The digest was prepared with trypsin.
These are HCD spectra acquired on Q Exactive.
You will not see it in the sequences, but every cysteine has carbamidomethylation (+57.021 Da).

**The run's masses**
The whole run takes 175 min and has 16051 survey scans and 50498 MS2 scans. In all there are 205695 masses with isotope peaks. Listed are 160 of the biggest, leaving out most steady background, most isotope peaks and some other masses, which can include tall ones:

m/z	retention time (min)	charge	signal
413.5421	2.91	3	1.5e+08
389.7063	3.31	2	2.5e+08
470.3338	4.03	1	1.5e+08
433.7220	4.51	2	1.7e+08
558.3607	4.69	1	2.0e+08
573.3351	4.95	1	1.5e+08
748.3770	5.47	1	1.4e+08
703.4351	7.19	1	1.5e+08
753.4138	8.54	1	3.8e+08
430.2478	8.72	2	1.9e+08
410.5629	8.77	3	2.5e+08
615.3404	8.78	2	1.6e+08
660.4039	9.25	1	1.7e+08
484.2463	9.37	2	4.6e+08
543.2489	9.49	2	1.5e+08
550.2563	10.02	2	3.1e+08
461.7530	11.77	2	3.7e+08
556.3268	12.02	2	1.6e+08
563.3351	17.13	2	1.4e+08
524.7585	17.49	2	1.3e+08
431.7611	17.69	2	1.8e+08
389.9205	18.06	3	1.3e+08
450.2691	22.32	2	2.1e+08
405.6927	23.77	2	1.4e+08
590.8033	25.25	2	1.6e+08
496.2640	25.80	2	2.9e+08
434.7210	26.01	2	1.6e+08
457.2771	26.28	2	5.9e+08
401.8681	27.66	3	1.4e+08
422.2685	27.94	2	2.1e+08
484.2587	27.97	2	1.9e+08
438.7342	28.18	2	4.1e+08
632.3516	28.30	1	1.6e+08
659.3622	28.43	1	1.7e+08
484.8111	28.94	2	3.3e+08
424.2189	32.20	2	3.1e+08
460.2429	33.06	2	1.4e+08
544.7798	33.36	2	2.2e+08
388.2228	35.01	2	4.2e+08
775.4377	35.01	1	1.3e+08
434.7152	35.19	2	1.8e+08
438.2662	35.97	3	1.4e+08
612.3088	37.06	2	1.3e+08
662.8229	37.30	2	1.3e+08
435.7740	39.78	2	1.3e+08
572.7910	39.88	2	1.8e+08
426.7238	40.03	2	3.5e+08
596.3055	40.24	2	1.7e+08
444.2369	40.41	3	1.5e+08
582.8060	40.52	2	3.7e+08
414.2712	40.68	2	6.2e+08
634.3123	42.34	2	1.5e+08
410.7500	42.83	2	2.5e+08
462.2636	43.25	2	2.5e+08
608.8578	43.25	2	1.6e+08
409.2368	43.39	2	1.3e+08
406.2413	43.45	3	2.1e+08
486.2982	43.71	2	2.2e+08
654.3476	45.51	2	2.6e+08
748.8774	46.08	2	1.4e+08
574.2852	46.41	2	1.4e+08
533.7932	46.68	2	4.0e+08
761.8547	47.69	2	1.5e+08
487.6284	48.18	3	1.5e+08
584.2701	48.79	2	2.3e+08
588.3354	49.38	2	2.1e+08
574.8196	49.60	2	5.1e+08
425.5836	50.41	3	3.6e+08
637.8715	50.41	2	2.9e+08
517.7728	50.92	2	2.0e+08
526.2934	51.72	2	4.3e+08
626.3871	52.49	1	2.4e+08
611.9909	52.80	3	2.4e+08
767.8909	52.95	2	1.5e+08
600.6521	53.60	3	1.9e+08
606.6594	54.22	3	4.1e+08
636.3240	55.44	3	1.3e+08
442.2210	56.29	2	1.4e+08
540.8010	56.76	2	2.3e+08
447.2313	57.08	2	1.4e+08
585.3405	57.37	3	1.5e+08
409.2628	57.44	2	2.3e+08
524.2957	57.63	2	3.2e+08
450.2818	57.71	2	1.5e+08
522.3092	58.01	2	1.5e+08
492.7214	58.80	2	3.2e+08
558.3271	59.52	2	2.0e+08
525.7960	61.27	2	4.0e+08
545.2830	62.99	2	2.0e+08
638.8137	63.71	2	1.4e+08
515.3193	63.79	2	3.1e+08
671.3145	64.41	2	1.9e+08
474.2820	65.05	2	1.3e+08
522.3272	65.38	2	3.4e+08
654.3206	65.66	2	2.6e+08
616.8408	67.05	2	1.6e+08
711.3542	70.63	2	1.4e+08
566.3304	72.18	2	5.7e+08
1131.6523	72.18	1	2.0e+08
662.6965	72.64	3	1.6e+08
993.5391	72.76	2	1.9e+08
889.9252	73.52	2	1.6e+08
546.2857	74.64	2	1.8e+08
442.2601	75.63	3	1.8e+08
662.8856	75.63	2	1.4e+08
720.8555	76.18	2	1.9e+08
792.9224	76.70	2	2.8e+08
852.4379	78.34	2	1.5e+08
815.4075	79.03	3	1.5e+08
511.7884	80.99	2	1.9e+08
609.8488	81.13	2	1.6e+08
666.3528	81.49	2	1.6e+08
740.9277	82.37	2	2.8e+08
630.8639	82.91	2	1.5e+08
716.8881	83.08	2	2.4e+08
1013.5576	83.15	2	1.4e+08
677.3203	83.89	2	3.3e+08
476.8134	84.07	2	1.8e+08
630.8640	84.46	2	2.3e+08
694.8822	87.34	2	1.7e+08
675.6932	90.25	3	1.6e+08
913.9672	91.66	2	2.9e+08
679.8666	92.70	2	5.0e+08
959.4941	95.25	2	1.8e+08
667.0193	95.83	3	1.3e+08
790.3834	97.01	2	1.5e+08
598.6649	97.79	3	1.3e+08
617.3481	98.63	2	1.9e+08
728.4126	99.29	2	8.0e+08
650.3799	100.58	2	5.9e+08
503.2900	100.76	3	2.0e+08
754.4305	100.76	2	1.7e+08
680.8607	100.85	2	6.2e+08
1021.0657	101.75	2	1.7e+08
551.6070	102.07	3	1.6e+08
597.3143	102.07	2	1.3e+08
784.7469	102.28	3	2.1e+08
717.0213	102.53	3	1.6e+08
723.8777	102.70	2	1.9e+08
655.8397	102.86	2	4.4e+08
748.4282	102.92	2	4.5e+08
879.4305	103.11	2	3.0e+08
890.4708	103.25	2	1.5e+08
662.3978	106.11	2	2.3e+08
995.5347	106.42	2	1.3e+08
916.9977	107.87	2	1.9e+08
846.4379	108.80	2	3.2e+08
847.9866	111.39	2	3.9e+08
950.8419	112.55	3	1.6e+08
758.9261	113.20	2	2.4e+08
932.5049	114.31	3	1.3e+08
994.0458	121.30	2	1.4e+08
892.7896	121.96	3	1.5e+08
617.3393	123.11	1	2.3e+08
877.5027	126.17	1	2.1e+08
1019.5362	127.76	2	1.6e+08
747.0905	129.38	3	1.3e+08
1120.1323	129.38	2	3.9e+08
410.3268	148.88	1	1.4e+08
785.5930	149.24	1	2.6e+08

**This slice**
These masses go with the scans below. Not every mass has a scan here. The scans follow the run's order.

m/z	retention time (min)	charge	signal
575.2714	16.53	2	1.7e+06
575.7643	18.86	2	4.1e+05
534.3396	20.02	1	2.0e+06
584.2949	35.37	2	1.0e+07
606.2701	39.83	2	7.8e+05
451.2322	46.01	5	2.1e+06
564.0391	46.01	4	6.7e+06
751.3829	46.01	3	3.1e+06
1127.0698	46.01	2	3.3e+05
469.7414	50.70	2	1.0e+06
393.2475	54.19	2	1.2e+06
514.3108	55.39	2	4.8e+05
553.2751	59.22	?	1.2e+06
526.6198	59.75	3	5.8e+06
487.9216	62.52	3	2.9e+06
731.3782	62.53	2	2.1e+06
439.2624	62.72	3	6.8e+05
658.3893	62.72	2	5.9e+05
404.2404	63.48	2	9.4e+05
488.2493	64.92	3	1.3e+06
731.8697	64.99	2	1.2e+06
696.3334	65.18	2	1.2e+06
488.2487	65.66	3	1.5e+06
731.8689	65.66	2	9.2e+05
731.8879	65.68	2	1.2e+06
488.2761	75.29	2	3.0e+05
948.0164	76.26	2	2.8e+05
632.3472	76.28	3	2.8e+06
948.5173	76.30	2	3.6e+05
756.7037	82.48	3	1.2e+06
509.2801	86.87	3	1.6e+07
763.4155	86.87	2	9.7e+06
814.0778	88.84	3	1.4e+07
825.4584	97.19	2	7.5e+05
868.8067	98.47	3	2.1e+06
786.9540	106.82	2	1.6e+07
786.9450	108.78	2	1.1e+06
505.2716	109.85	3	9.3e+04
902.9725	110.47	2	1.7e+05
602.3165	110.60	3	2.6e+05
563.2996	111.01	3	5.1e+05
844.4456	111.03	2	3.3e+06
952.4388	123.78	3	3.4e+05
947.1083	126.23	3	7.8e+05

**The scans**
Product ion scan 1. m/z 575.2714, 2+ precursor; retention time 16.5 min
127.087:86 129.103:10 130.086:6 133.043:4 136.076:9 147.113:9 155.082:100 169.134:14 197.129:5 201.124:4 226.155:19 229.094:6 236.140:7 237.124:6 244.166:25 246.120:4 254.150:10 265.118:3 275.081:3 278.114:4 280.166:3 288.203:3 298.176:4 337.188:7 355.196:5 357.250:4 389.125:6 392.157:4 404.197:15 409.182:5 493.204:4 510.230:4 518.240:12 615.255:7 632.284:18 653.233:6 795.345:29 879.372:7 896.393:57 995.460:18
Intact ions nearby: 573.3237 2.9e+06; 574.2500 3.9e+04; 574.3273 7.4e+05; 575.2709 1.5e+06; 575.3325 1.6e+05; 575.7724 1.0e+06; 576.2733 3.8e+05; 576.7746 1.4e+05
Proposed sequence: GPVTYNNCPK
Reliability: 99%
Runners-up: none
Ions assigned:
y1: 147.11
y2: 244.17
y3: 404.20
y4: 518.24
y5: 632.28
y6: 795.35
y7: 896.39
y8: 995.46
b2: 155.08
b3: 254.15
b4: 355.20
y1-H2O: 129.10
y1-NH3: 130.09
y5-NH3: 615.26
y7-NH3: 879.37
b3-H2O: 236.14
b4-H2O: 337.19
a2: 127.09
a3: 226.16
PV-CO internal: 169.13
PV internal: 197.13
VT internal: 201.12
NN internal: 229.09
TY-CO internal: 237.12
TY internal: 265.12
NC internal: 275.08
YN internal: 278.11
PVT-H2O internal: 280.17
PVT internal: 298.18
NNC internal: 389.13
YNN internal: 392.16
TYNN internal: 493.20
imm. C(cam): 133.04
imm. Y: 136.08

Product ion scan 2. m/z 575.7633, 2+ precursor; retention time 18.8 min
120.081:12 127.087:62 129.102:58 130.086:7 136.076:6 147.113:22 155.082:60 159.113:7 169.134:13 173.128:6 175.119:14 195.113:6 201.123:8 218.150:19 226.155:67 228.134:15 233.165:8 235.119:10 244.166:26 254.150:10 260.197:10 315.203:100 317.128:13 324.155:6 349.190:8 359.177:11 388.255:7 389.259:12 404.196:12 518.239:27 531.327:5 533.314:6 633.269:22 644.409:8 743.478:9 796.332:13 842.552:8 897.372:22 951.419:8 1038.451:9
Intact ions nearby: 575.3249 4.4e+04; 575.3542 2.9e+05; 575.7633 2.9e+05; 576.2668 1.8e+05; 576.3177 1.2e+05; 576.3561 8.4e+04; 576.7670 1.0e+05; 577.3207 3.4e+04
Compared with scan 1, the neutral mass is about 0.98 Da heavier. The peaks in common include scan 1's b2, b3, y1, y2, y3 and y4. Shifted by that mass: scan 1's y5 to 633.27, y6 to 796.33, y7 to 897.37.
Proposed sequence: GPVTYN[+0.9840]NCPK
Reliability: 95%
Runners-up: none
Ions assigned:
y1: 147.11
y2: 244.17
y3: 404.20
y4: 518.24
y5: 633.27
y6: 796.33
y7: 897.37
b2: 155.08
b3: 254.15
y1-H2O: 129.10
y1-NH3: 130.09
a2: 127.09
a3: 226.16
VT-CO internal: 173.13
VT internal: 201.12
imm. Y: 136.08

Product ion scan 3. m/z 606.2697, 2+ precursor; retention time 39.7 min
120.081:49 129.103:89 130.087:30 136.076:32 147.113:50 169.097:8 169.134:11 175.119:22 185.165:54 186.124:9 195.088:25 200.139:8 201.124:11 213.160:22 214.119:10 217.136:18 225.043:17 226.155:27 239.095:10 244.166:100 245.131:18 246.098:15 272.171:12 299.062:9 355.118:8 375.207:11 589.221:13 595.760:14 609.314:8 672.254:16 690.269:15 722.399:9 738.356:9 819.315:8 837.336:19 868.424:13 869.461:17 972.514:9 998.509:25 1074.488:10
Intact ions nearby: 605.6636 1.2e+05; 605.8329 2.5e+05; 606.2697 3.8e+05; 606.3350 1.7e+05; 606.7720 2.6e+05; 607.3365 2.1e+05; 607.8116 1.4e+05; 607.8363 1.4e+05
Proposed sequence: HGCYATFMPK
Reliability: 99%
Runners-up: none
Ions assigned:
y1: 147.11
y2: 244.17
y3: 375.21
y9: 1074.49
b2: 195.09
b3: 355.12
b5: 589.22
b6: 690.27
b7: 837.34
y1-H2O: 129.10
y1-NH3: 130.09
y2-H2O: 226.16
b6-H2O: 672.25
b7-H2O: 819.32
imm. F: 120.08
imm. Y: 136.08

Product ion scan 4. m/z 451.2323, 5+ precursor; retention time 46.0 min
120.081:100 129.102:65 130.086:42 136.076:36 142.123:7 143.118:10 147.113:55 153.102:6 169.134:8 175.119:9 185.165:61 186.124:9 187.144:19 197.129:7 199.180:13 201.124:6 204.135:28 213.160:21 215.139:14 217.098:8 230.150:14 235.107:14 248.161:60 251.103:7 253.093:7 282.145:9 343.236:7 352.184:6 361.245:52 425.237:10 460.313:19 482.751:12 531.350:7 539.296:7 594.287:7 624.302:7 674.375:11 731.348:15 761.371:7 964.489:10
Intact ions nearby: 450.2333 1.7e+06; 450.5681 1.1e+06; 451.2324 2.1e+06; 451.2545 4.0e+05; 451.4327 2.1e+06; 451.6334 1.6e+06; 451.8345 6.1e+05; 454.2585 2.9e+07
Proposed sequence: VIEHDHVNQGDKDFSAVLTK
Reliability: 90%
Runners-up: none
Ions assigned:
y1: 147.11
y2: 248.16
y3: 361.25
y4: 460.31
y5: 531.35
b2: 213.16
b5: 594.29
b6: 731.35
y1-H2O: 129.10
y1-NH3: 130.09
y2-H2O: 230.15
y3-H2O: 343.24
a2: 185.17
LT-CO internal: 187.14
LT-H2O internal: 197.13
LT internal: 215.14
FS-H2O internal: 217.10
FS internal: 235.11
HD internal: 253.09
imm. F: 120.08

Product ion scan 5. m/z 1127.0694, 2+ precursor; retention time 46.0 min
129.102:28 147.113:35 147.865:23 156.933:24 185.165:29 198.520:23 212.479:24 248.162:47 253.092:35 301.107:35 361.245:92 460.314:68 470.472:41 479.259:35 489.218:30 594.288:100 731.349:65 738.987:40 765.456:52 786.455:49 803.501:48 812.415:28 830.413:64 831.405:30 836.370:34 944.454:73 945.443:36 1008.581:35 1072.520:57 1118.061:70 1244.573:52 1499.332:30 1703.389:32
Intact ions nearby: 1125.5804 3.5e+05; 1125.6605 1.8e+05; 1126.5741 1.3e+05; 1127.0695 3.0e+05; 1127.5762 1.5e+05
Proposed sequence: VIEHDHVNQGDKDFSAVLTK with an M+1 precursor
Reliability: 99%
Runners-up: none
Ions assigned:
y1: 147.11
y2: 248.16
y3: 361.25
y4: 460.31
y7: 765.46
y9: 1008.58
b4: 479.26
b5: 594.29
b6: 731.35
b7: 830.41
b8: 944.45
b9: 1072.52
b11: 1244.57
y1-H2O: 129.10
b7-H2O: 812.42
a2: 185.17
p-NH3^2: 1118.06
HD internal: 253.09
HDHV internal: 489.22

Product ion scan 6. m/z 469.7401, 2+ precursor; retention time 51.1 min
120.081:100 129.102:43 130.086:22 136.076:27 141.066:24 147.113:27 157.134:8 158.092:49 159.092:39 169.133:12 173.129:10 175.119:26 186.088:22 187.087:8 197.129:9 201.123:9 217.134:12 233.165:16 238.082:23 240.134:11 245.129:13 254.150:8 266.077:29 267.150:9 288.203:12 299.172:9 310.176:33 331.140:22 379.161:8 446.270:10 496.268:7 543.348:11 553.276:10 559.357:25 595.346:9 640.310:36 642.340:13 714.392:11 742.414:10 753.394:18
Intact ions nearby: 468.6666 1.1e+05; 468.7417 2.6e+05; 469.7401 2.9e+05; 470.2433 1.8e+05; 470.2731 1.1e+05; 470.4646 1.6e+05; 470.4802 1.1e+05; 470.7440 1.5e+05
Proposed sequence: NAISGWYK
Reliability: 85%
Runners-up: none
Ions assigned:
y1: 147.11
y2: 310.18
y4: 553.28
y5: 640.31
y6: 753.39
b2: 186.09
b3: 299.17
y1-H2O: 129.10
y1-NH3: 130.09
a2: 158.09
SGW internal: 331.14
imm. Y: 136.08
imm. W: 159.09

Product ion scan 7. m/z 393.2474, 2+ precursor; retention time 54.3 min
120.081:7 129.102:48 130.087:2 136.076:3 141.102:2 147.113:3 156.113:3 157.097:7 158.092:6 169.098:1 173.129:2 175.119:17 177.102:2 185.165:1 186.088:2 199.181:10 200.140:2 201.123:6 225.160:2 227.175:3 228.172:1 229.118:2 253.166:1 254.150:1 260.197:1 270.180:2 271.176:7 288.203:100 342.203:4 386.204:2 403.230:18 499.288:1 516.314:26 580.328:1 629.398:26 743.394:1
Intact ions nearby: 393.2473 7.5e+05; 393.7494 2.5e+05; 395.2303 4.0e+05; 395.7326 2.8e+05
Proposed sequence: GVILDLR
Reliability: 30%
Runners-up: GVLLDIR (30%); GVLLDLR (30%)
Leucine and isoleucine cannot be told apart here.
Ions assigned, taking the likeliest candidate:
y1: 175.12
y2: 288.20
y3: 403.23
y4: 516.31
y5: 629.40
b2: 157.10
b3: 270.18
y1-NH3: 158.09
y2-NH3: 271.18
y3-NH3: 386.20
y4-NH3: 499.29
a2: 129.10
IL-CO internal: 199.18
LD-CO internal: 201.12
IL internal: 227.18
LD internal: 229.12
ILD internal: 342.20

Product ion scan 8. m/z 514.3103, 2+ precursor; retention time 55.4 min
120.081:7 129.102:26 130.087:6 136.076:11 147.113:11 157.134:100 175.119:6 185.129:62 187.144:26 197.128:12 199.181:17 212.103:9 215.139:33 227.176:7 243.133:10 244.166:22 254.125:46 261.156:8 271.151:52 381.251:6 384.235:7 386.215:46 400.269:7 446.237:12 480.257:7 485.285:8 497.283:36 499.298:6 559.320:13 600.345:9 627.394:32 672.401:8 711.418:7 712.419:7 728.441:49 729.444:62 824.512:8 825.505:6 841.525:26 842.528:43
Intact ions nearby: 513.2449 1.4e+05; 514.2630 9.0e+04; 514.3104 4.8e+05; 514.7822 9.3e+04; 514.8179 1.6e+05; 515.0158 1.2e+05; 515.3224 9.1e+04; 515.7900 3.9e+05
Proposed sequence: ELLLIGQNK
Reliability: 90%
Runners-up: none
Ions assigned:
y1: 147.11
y2: 261.16
y4: 446.24
y5: 559.32
y6: 672.40
b2: 243.13
y1-H2O: 129.10
y1-NH3: 130.09
a2: 215.14

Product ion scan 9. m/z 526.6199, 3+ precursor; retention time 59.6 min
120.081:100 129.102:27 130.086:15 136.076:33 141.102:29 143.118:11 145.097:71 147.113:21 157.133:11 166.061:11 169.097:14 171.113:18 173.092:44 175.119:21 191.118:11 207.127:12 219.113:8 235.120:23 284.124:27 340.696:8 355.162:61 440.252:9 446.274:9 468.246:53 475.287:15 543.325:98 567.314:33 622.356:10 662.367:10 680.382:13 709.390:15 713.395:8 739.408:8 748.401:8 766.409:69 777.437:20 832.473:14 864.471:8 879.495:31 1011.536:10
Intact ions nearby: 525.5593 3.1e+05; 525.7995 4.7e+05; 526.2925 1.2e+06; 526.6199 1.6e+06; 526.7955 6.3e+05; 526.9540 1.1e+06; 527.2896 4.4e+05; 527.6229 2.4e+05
Proposed sequence: MVRRHPHVFGDVK
Reliability: 50%
Runners-up: none
Ions assigned:
y1: 147.11
b4: 543.33
b5: 680.38
b5^2: 340.70
b6: 777.44
y1-H2O: 129.10
y1-NH3: 130.09
b5-H2O: 662.37
imm. F: 120.08

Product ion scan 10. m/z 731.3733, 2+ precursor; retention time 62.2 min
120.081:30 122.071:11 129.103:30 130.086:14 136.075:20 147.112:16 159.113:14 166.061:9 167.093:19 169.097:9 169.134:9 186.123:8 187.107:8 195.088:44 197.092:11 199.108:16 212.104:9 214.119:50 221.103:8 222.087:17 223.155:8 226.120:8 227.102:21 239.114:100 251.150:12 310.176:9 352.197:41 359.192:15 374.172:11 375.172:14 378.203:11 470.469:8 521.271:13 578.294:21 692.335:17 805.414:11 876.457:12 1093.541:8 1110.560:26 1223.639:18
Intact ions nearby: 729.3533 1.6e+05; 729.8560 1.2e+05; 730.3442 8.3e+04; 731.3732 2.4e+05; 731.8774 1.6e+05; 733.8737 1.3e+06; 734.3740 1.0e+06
Proposed sequence: THLSFALNGPNYK
Reliability: 90%
Runners-up: none
Ions assigned:
y1: 147.11
y2: 310.18
y4: 521.27
y5: 578.29
y6: 692.34
y7: 805.41
y8: 876.46
y10: 1110.56
y11: 1223.64
b2: 239.11
b3: 352.20
y1-H2O: 129.10
y1-NH3: 130.09
y10-NH3: 1093.54
b2-H2O: 221.10
PN internal: 212.10
HL-CO internal: 223.16
HL internal: 251.15
imm. F: 120.08
imm. Y: 136.08

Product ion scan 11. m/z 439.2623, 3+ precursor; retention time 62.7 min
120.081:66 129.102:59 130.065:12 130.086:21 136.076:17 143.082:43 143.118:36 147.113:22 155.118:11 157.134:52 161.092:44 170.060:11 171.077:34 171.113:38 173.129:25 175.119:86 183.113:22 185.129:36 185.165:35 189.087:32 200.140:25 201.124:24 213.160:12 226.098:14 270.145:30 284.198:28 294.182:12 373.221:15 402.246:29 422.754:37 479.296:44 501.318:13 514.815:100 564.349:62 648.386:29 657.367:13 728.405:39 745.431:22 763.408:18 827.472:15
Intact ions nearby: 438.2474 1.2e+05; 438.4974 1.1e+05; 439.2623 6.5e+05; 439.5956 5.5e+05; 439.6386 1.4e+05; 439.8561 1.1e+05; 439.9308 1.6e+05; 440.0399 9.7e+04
Proposed sequence: STVALVAETLRR
Reliability: 99%
Runners-up: none
Ions assigned:
y1: 175.12
y6: 745.43
y6^2: 373.22
y7^2: 422.75
y8^2: 479.30
y9^2: 514.82
y10^2: 564.35
b2: 189.09
y5-NH3: 657.37
y6-NH3: 728.41
y7-NH3: 827.47
b2-H2O: 171.08
b3-H2O: 270.15
a2: 161.09
VA-CO internal: 143.12
AL-CO internal: 157.13
VA internal: 171.11
TV-CO internal: 173.13
TV-H2O internal: 183.11
AL internal: 185.13
LV-CO internal: 185.17
TV internal: 201.12
LV internal: 213.16
VAL internal: 284.20

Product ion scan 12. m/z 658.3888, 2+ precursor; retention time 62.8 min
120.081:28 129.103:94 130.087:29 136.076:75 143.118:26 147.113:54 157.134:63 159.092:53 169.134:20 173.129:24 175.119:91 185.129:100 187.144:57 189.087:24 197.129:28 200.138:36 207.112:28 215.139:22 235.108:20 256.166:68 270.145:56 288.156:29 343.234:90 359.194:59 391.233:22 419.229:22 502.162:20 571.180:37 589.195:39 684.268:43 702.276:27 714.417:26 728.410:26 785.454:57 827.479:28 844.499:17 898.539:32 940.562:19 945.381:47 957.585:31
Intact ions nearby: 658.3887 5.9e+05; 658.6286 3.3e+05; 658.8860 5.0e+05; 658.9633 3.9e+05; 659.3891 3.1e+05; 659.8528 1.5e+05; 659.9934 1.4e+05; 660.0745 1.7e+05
Proposed sequence: STVALVAETLRR
Reliability: 90%
Runners-up: none
Ions assigned:
y1: 175.12
y7: 844.50
y8: 957.59
b2: 189.09
b3: 288.16
b4: 359.19
y6-NH3: 728.41
y7-NH3: 827.48
y8-NH3: 940.56
b3-H2O: 270.15

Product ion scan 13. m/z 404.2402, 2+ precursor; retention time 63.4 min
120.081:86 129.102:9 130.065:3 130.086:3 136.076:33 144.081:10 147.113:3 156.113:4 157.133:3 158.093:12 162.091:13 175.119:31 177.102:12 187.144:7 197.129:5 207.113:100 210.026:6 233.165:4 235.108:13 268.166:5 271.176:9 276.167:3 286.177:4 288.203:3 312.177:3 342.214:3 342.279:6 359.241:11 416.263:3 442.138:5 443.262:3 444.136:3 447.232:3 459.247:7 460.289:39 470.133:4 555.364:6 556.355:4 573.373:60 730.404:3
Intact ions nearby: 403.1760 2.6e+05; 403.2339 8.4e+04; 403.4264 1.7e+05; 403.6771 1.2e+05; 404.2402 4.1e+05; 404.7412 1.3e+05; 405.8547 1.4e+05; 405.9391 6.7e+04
Proposed sequence: SFLTALR
Reliability: 98%
Runners-up: none
Ions assigned:
y1: 175.12
y2: 288.20
y3: 359.24
y4: 460.29
y5: 573.37
b2: 235.11
y1-NH3: 158.09
y2-NH3: 271.18
y3-NH3: 342.21
y4-NH3: 443.26
y5-H2O: 555.36
a2: 207.11
LTA-H2O internal: 268.17
LTA internal: 286.18
imm. F: 120.08

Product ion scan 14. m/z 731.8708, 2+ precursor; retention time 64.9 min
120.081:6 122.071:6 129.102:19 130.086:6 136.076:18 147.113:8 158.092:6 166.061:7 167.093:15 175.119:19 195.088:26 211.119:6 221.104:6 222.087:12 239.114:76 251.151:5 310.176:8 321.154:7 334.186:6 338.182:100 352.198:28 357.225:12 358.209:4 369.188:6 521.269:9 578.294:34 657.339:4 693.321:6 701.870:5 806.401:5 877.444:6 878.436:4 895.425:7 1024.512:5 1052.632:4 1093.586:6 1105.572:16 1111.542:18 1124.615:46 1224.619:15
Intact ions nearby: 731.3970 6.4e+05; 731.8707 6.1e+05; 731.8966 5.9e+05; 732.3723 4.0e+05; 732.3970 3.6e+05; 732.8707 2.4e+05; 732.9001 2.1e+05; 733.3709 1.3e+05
Against scan 10, the neutral mass is about 1.00 Da heavier. The peaks in common include scan 10's b2, b3, y1, y2, y4 and y5. Moved by the same mass: scan 10's y6 to 693.32, y7 to 806.40, y8 to 877.44, y10 to 1111.54, y11 to 1224.62.
Proposed sequence: THLSFALN[+0.9840]GPNYK
Reliability: 99%
Runners-up: none
Ions assigned:
y1: 147.11
y2: 310.18
y4: 521.27
y5: 578.29
y6: 693.32
y7: 806.40
y8: 877.44
y9: 1024.51
y10: 1111.54
y11: 1224.62
b2: 239.11
b3: 352.20
b6: 657.34
y1-H2O: 129.10
y1-NH3: 130.09
b2-H2O: 221.10
b3-H2O: 334.19
a2: 211.12
HL internal: 251.15
HLS internal: 338.18
imm. F: 120.08
imm. Y: 136.08

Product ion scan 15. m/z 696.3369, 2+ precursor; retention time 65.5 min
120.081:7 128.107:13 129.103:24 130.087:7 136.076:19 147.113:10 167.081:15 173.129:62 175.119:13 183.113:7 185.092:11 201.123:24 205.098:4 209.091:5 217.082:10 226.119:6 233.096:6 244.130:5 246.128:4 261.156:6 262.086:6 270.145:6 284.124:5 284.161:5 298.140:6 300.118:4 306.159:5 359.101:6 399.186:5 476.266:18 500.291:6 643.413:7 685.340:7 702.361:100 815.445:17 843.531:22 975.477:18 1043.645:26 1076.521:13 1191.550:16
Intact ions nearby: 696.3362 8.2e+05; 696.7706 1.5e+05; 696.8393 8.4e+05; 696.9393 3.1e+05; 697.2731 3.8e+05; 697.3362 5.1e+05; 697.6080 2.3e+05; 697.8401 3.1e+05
Proposed sequence: VTDTCIPEGIMR
Reliability: 99%
Runners-up: none
Ions assigned:
y1: 175.12
y2: 306.16
y4: 476.27
y6: 702.36
y7: 815.45
y8: 975.48
y9: 1076.52
y10: 1191.55
b2: 201.12
y6-NH3: 685.34
b2-H2O: 183.11
b3-H2O: 298.14
b4-H2O: 399.19
a2: 173.13
TD internal: 217.08
TC internal: 262.09
PEG internal: 284.12

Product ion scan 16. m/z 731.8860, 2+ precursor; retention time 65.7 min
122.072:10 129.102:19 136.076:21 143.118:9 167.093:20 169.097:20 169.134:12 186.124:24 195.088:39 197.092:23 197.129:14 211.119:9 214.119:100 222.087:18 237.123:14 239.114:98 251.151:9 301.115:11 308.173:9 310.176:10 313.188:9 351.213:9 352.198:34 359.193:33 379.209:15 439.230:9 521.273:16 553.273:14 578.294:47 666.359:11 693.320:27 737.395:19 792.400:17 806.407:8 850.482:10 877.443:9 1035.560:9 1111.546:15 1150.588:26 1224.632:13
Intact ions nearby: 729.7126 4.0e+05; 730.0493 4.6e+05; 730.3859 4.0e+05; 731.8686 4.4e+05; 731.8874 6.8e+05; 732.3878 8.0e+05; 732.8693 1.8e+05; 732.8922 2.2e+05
The same precursor as scan 14. The peaks in common include that scan's y2, y4, y5, y6, y7, y8, y10 and y11.
Proposed sequence: THLSFALN[+0.9840]GPNYK
Reliability: 90%
Runners-up: none
Ions assigned:
y2: 310.18
y4: 521.27
y5: 578.29
y6: 693.32
y7: 806.41
y8: 877.44
y10: 1111.55
y11: 1224.63
b2: 239.11
b3: 352.20
b4: 439.23
y1-H2O: 129.10
a2: 211.12
imm. Y: 136.08

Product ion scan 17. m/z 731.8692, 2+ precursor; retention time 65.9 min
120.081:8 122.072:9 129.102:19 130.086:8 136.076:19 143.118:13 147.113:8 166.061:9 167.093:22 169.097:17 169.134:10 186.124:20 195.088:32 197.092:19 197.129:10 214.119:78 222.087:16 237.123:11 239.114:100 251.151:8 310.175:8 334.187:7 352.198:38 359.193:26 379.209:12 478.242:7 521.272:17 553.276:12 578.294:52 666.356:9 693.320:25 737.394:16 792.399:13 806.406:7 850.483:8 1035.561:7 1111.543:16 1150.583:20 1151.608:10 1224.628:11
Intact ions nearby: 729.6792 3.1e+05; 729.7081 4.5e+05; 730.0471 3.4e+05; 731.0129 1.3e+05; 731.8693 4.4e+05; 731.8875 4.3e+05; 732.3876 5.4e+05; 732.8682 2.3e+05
Same precursor as scan 14. Recurring here: scan 14's y1, y2, y4, y5, y6, y7, y10 and y11.
Proposed sequence: THLSFALN[+0.9840]GPNYK
Reliability: 99%
Runners-up: none
Ions assigned:
y1: 147.11
y2: 310.18
y4: 521.27
y5: 578.29
y6: 693.32
y7: 806.41
y10: 1111.54
y11: 1224.63
b2: 239.11
b3: 352.20
y1-H2O: 129.10
y1-NH3: 130.09
b3-H2O: 334.19
HL internal: 251.15
imm. F: 120.08
imm. Y: 136.08

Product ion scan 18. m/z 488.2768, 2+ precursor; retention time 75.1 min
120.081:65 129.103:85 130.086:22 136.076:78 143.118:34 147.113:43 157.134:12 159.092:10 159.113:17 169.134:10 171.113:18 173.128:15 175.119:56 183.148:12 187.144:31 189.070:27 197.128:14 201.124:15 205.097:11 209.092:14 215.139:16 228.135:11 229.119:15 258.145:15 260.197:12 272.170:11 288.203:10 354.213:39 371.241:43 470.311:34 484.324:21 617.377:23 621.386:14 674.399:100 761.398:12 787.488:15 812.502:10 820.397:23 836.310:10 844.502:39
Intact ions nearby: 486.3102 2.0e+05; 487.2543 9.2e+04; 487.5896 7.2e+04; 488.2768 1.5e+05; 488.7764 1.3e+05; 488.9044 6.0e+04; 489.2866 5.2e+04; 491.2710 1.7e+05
Proposed sequence: MGIGFVPVR
Reliability: 99%
Runners-up: none
Ions assigned:
y1: 175.12
y3: 371.24
y4: 470.31
y5: 617.38
y6: 674.40
y7: 787.49
y8: 844.50
b2: 189.07
y3-NH3: 354.21
GI-CO internal: 143.12
VP-CO internal: 169.13
GI internal: 171.11
VP internal: 197.13
GF internal: 205.10
GIG internal: 228.14
imm. F: 120.08

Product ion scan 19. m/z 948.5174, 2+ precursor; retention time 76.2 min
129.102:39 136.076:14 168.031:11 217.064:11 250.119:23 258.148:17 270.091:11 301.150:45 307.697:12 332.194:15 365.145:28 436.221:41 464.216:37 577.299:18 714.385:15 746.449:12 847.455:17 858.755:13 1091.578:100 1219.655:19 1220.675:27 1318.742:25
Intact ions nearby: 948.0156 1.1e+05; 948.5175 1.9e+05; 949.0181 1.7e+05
Proposed sequence: VSNYIVKPFTAETLGQK with an M+1 precursor
Reliability: 99%
Runners-up: none
Ions assigned:
y3: 332.19
y8: 847.46
y10: 1091.58
y12: 1318.74
b3: 301.15
b4: 464.22
b5: 577.30
b11: 1220.68
y1-H2O: 129.10
y2-NH3: 258.15
a4: 436.22
SNY internal: 365.15
imm. Y: 136.08

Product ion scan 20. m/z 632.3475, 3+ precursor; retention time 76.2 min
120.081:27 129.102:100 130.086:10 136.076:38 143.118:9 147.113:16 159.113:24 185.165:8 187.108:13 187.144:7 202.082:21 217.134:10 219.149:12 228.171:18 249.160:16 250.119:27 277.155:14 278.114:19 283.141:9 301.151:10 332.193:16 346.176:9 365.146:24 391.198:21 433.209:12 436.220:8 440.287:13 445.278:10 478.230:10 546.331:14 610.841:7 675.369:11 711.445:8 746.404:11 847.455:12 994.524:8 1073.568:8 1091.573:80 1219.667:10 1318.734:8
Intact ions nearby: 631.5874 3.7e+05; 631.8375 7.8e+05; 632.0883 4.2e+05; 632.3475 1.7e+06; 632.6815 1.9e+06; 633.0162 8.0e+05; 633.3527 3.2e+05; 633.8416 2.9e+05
Proposed sequence: VSNYIVKPFTAETLGQK
Reliability: 99%
Runners-up: none
Ions assigned:
y1: 147.11
y3: 332.19
y4: 445.28
y5: 546.33
y6: 675.37
y7: 746.40
y8: 847.46
y9: 994.52
y10: 1091.57
y11: 1219.67
y12: 1318.73
b2: 187.11
b3: 301.15
b11^2: 610.84
y1-H2O: 129.10
y1-NH3: 130.09
y10-H2O: 1073.57
b3-H2O: 283.14
a2: 159.11
SN internal: 202.08
VK internal: 228.17
YI-CO internal: 249.16
NY-CO internal: 250.12
YI internal: 277.16
NY internal: 278.11
PFT internal: 346.18
SNY internal: 365.15
NYI internal: 391.20
SNYI internal: 478.23
imm. F: 120.08
imm. Y: 136.08

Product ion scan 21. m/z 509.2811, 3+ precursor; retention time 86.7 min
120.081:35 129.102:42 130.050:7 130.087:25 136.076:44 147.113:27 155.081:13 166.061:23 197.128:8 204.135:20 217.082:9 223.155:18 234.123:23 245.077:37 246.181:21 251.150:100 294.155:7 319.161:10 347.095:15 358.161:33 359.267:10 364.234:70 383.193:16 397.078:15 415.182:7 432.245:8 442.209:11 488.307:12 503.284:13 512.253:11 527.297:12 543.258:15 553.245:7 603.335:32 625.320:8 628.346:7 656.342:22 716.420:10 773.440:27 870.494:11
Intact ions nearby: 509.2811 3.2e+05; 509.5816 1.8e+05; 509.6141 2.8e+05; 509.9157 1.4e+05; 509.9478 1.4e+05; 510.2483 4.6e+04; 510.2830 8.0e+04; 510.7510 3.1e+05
Proposed sequence: IHIYEPGLDELVK
Reliability: 99%
Runners-up: none
Ions assigned:
y1: 147.11
y2: 246.18
y3: 359.27
y4: 488.31
y5: 603.34
y6: 716.42
y7: 773.44
y8: 870.49
b2: 251.15
b3: 364.23
b4: 527.30
b5: 656.34
y1-H2O: 129.10
y1-NH3: 130.09
a2: 223.16
a5: 628.35
PG internal: 155.08
DE-CO internal: 217.08
DE internal: 245.08
LDE internal: 358.16
PGLD internal: 383.19
GLDE internal: 415.18
HIYE internal: 543.26
PGLDEL internal: 625.32
imm. Y: 136.08

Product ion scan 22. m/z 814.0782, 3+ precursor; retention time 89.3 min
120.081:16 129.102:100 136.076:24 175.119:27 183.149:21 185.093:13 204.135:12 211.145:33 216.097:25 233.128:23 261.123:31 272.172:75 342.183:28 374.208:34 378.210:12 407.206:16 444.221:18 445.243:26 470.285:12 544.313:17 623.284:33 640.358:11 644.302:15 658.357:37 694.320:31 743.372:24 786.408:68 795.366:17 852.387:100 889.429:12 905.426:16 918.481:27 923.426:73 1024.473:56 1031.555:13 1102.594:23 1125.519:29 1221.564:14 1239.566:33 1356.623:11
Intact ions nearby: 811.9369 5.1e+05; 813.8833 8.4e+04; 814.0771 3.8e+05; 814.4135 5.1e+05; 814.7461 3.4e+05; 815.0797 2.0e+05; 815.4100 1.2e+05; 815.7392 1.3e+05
Proposed sequence: ATKPLM[+15.9949]PYLAVNTTAGTGSE[+14.0157]MTR
Reliability: 75%
Runners-up: none
Ions assigned:
y1: 175.12
y3: 407.21
y6: 694.32
y7: 795.37
y8: 852.39
y9: 923.43
y10: 1024.47
y11: 1125.52
y12: 1239.57
b6: 658.36
b7^2: 378.21
b8: 918.48
b9: 1031.56
b10: 1102.59
y12-H2O: 1221.56
b15-NH3^2: 786.41
PL-CO internal: 183.15
PL internal: 211.15
NT internal: 216.10
PY-CO internal: 233.13
PY internal: 261.12
PYL internal: 374.21
PYLA internal: 445.24
PYLAV internal: 544.31
imm. Y: 136.08

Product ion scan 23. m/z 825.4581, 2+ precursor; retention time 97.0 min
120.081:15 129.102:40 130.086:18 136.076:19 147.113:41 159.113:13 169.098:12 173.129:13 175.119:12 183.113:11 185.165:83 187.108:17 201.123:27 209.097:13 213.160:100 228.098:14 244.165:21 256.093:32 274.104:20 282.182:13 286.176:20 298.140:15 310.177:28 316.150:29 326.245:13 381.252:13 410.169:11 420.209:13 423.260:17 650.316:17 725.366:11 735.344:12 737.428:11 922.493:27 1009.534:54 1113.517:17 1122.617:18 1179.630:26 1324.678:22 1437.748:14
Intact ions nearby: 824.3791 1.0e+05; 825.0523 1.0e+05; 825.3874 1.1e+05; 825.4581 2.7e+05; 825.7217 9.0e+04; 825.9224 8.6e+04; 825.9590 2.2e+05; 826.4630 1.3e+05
Proposed sequence: VLLSDLSGQSNILYK
Reliability: 99%
Runners-up: none
Ions assigned:
y1: 147.11
y2: 310.18
y3: 423.26
y6: 737.43
y8: 922.49
y9: 1009.53
y10: 1122.62
y12: 1324.68
y13: 1437.75
b2: 213.16
b3: 326.25
y1-H2O: 129.10
y1-NH3: 130.09
a2: 185.17
LS-CO internal: 173.13
LS-H2O internal: 183.11
LS internal: 201.12
LSD-H2O internal: 298.14
LSD internal: 316.15
imm. Y: 136.08

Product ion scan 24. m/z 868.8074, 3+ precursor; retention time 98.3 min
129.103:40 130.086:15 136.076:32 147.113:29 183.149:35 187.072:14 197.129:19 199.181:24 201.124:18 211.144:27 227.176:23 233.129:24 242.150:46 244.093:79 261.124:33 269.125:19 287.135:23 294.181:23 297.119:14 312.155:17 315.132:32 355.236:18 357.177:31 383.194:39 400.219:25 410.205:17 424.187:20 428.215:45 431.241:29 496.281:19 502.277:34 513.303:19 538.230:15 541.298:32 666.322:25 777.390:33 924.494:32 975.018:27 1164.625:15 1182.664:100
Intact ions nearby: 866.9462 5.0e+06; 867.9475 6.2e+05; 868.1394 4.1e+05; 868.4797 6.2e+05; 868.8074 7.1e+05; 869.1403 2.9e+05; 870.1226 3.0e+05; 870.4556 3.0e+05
Proposed sequence: ADGALLITPYYNKPTQAGLIAHFK with an M+2 precursor
Reliability: 99%
Runners-up: none
Ions assigned:
y1: 147.11
y2: 294.18
y3: 431.24
y4: 502.28
y11: 1182.66
y16^2: 924.49
y17^2: 975.02
b2: 187.07
b3: 244.09
b4: 315.13
b5: 428.22
b6: 541.30
y1-H2O: 129.10
y1-NH3: 130.09
b4-H2O: 297.12
b5-H2O: 410.21
a4: 287.14
a5: 400.22
a6: 513.30
LL-CO internal: 199.18
LL internal: 227.18
PY-CO internal: 233.13
GAL internal: 242.15
PY internal: 261.12
GALL internal: 355.24
DGAL internal: 357.18
PYY internal: 424.19
PYYN internal: 538.23
PYYNK internal: 666.32
imm. Y: 136.08

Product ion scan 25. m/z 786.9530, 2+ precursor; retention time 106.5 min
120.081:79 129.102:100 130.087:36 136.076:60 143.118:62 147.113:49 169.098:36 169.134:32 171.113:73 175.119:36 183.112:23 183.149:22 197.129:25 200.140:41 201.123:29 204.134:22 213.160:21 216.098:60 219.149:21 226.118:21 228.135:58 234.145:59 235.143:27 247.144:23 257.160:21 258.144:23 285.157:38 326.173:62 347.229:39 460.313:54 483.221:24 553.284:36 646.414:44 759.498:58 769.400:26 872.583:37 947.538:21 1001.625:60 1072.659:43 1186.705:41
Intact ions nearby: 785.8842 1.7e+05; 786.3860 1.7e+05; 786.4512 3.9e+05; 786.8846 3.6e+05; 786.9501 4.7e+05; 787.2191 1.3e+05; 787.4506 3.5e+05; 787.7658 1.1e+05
Proposed sequence: VASQNAEILSVLLSK with an M+1 precursor
Reliability: 99%
Runners-up: none
Ions assigned:
y1: 147.11
y2: 234.15
y3: 347.23
y4: 460.31
y6: 646.41
y7: 759.50
y8: 872.58
y9: 1001.63
y10: 1072.66
y11: 1186.71
b2: 171.11
b3: 258.14
y1-H2O: 129.10
y1-NH3: 130.09
b5-NH3: 483.22
a2: 143.12
LS-H2O internal: 183.11
LS internal: 201.12
VL internal: 213.16
SQ internal: 216.10

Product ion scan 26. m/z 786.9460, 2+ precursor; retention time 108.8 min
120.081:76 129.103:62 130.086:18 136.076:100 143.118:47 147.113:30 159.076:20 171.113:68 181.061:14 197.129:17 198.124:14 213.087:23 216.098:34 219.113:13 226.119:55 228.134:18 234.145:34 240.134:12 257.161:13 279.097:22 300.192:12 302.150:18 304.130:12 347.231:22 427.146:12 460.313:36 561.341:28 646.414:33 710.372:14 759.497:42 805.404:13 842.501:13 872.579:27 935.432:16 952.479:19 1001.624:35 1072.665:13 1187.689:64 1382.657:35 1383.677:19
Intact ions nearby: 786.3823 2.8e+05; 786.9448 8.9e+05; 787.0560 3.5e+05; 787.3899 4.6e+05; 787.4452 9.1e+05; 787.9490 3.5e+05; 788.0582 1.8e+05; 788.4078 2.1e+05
Proposed sequence: VASQN[+0.9840]AEILSVLLSK
Reliability: 90%
Runners-up: none
Ions assigned:
y1: 147.11
y2: 234.15
y3: 347.23
y4: 460.31
y6: 646.41
y7: 759.50
y8: 872.58
y9: 1001.62
y10: 1072.67
y11: 1187.69
b2: 171.11
y1-H2O: 129.10
y1-NH3: 130.09
b3-H2O: 240.13
a2: 143.12
AS internal: 159.08
SQ internal: 216.10
LSV internal: 300.19

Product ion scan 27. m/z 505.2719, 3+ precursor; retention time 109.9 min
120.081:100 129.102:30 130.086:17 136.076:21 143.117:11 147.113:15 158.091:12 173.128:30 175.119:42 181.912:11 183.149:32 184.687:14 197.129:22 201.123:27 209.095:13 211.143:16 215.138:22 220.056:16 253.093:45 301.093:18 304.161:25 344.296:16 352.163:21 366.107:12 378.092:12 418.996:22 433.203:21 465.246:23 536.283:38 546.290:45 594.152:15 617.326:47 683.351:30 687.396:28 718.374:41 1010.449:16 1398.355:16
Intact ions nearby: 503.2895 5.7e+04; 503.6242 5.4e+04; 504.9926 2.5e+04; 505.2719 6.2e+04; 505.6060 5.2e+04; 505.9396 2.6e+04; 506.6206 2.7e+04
Proposed sequence: HDVIAFLTAVE[+14.0157]ER
Reliability: 50%
Runners-up: none
Ions assigned:
y1: 175.12
y2: 304.16
y4: 546.29
y5: 617.33
y6: 718.37
b2: 253.09
b3: 352.16
b4: 465.25
b5: 536.28
b6: 683.35
y1-NH3: 158.09
LT-H2O internal: 197.13
LT internal: 215.14
imm. F: 120.08

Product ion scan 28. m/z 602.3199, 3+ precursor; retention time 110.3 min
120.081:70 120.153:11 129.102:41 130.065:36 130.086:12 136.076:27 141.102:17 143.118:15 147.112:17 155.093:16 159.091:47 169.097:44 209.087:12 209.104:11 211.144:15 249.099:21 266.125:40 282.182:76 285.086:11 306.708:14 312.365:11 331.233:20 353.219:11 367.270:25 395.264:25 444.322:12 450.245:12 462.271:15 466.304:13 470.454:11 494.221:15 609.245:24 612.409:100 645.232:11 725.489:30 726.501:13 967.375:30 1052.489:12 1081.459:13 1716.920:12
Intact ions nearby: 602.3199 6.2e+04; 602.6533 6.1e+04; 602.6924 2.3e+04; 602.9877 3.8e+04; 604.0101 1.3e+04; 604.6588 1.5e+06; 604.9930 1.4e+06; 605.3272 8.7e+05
Proposed sequence: HQPMDWDGIIPALLAK
Reliability: 99%
Runners-up: none
Ions assigned:
y1: 147.11
y3: 331.23
y4: 444.32
y6: 612.41
y6^2: 306.71
y7: 725.49
b2: 266.13
b4: 494.22
b5: 609.25
b8: 967.38
y1-H2O: 129.10
y1-NH3: 130.09
b2-NH3: 249.10
IPA internal: 282.18
IIPA internal: 395.26
PALLA internal: 466.30
PMDWD internal: 645.23
imm. W: 159.09

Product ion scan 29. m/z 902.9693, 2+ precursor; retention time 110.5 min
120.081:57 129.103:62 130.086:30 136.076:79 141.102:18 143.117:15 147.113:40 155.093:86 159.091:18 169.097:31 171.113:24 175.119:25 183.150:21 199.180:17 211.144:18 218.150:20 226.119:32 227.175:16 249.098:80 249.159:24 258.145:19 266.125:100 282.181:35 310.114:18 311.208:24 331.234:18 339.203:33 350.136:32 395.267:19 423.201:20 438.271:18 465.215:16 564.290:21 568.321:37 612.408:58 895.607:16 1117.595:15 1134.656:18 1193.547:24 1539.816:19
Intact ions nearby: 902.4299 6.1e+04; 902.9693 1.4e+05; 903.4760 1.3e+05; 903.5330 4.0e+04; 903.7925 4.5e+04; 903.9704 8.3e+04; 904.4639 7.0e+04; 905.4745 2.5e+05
Same neutral mass as scan 28, at another charge and at about the same time. Recurring here: scan 28's b2, y1, y3 and y6.
Proposed sequence: HQPMDWDGIIPALLAK
Reliability: 90%
Runners-up: none
Ions assigned:
y1: 147.11
y2: 218.15
y3: 331.23
y6: 612.41
y9: 895.61
y14: 1539.82
b2: 266.13
b10: 1193.55
y1-H2O: 129.10
y1-NH3: 130.09
b2-NH3: 249.10
IPA internal: 282.18
IIPA internal: 395.27
imm. W: 159.09

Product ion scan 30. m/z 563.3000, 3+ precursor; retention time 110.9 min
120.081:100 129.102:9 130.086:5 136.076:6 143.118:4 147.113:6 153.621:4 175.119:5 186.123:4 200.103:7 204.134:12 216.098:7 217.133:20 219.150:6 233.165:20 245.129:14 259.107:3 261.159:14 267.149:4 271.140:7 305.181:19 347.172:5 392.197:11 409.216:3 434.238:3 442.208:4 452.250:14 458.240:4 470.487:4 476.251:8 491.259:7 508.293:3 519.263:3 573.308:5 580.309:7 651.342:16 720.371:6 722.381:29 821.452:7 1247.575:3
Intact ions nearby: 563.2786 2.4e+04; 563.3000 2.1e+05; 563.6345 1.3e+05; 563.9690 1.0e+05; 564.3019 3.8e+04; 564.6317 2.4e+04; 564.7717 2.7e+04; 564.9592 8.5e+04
Proposed sequence: FLSQPFFVAAQFTGK
Reliability: 99%
Runners-up: none
Ions assigned:
y1: 147.11
y2: 204.13
y3: 305.18
y4: 452.25
y5: 580.31
y6: 651.34
y7: 722.38
y8: 821.45
b2: 261.16
b4: 476.25
b5: 573.31
b6: 720.37
y1-H2O: 129.10
y1-NH3: 130.09
y2-H2O: 186.12
y4-H2O: 434.24
b4-H2O: 458.24
a2: 233.17
AQ internal: 200.10
SQ internal: 216.10
PF-CO internal: 217.13
PF internal: 245.13
AAQ internal: 271.14
AQF internal: 347.17
PFF internal: 392.20
imm. F: 120.08

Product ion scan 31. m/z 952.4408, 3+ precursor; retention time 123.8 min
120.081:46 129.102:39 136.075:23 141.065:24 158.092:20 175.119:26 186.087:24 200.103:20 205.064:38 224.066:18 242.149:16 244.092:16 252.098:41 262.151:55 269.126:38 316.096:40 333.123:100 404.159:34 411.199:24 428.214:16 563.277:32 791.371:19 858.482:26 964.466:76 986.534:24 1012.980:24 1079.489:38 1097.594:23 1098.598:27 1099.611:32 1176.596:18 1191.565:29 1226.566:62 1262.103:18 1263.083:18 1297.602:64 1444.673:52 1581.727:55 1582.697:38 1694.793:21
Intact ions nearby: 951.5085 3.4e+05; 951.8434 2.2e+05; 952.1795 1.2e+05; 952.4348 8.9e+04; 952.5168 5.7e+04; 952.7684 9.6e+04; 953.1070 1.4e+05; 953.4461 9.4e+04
Proposed sequence: M[+15.9949]GQAANELAQMIHFAFDSSNLTAESR
Reliability: 99%
Runners-up: none
Ions assigned:
y1: 175.12
y2: 262.15
y5: 563.28
y9: 964.47
y10: 1079.49
y11: 1226.57
y12: 1297.60
y13: 1444.67
y14: 1581.73
y14^2: 791.37
y15: 1694.79
y18^2: 1012.98
y23^2: 1262.10
b2: 205.06
b3: 333.12
b4: 404.16
y1-NH3: 158.09
b2-CH4SO: 141.07
b3-CH4SO: 269.13
b3-NH3: 316.10
b5-CH4SO: 411.20
GQ internal: 186.09
QA internal: 200.10
NE internal: 244.09
ANEL internal: 428.21
imm. F: 120.08

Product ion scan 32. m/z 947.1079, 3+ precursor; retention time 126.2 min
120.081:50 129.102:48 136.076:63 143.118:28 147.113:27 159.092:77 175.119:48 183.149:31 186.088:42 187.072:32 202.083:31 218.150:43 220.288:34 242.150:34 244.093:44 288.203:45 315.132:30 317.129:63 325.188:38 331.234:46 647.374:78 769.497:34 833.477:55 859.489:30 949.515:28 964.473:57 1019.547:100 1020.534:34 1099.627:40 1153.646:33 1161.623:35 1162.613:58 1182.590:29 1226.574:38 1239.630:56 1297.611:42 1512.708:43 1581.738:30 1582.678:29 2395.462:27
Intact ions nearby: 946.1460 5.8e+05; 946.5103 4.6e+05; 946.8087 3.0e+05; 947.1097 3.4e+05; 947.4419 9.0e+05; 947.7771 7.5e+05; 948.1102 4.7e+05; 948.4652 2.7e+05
Compared with scan 31, the neutral mass is about 16.00 Da lighter. Recurring here: scan 31's y1, y9, y11, y12 and y14. Moved by the same mass: scan 31's b3 to 317.13.
Proposed sequence: MGQAANELAQMIHFAFDSSNLTAESR
Reliability: 60%
Runners-up: none
Ions assigned:
y1: 175.12
y9: 964.47
y11: 1226.57
y12: 1297.61
y14: 1581.74
b3: 317.13
imm. F: 120.08

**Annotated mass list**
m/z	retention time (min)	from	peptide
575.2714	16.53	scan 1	GPVTYNNCPK
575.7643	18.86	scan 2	GPVTYN[+0.9840]NCPK
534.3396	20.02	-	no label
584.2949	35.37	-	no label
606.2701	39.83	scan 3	HGCYATFMPK
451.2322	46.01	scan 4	VIEHDHVNQGDKDFSAVLTK
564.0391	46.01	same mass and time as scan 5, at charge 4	VIEHDHVNQGDKDFSAVLTK with an M+1 precursor
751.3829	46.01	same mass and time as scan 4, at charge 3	VIEHDHVNQGDKDFSAVLTK
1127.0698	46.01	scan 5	VIEHDHVNQGDKDFSAVLTK with an M+1 precursor
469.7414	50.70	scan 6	NAISGWYK
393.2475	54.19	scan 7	GVILDLR (I or L uncertain)
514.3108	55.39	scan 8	ELLLIGQNK
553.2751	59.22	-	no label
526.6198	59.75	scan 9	MVRRHPHVFGDVK (uncertain)
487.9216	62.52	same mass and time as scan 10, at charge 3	THLSFALNGPNYK
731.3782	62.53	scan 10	THLSFALNGPNYK
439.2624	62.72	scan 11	STVALVAETLRR
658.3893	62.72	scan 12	STVALVAETLRR
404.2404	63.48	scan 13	SFLTALR
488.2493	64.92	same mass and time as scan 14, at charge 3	THLSFALN[+0.9840]GPNYK
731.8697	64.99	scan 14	THLSFALN[+0.9840]GPNYK
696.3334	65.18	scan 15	VTDTCIPEGIMR
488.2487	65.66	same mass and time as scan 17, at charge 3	THLSFALN[+0.9840]GPNYK
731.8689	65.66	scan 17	THLSFALN[+0.9840]GPNYK
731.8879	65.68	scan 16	THLSFALN[+0.9840]GPNYK
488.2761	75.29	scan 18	MGIGFVPVR
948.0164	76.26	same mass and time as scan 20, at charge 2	VSNYIVKPFTAETLGQK
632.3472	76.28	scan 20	VSNYIVKPFTAETLGQK
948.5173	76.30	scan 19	VSNYIVKPFTAETLGQK with an M+1 precursor
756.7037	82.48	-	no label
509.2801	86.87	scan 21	IHIYEPGLDELVK
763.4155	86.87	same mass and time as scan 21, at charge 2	IHIYEPGLDELVK
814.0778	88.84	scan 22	ATKPLM[+15.9949]PYLAVNTTAGTGSE[+14.0157]MTR (uncertain)
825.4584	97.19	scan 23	VLLSDLSGQSNILYK
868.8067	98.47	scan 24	ADGALLITPYYNKPTQAGLIAHFK with an M+2 precursor
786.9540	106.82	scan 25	VASQNAEILSVLLSK with an M+1 precursor
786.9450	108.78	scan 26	VASQN[+0.9840]AEILSVLLSK
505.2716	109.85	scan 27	HDVIAFLTAVE[+14.0157]ER (uncertain)
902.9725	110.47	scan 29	HQPMDWDGIIPALLAK
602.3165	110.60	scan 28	HQPMDWDGIIPALLAK
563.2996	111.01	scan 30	FLSQPFFVAAQFTGK
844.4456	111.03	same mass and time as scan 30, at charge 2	FLSQPFFVAAQFTGK
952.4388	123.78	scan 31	M[+15.9949]GQAANELAQMIHFAFDSSNLTAESR
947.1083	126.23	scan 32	MGQAANELAQMIHFAFDSSNLTAESR (uncertain)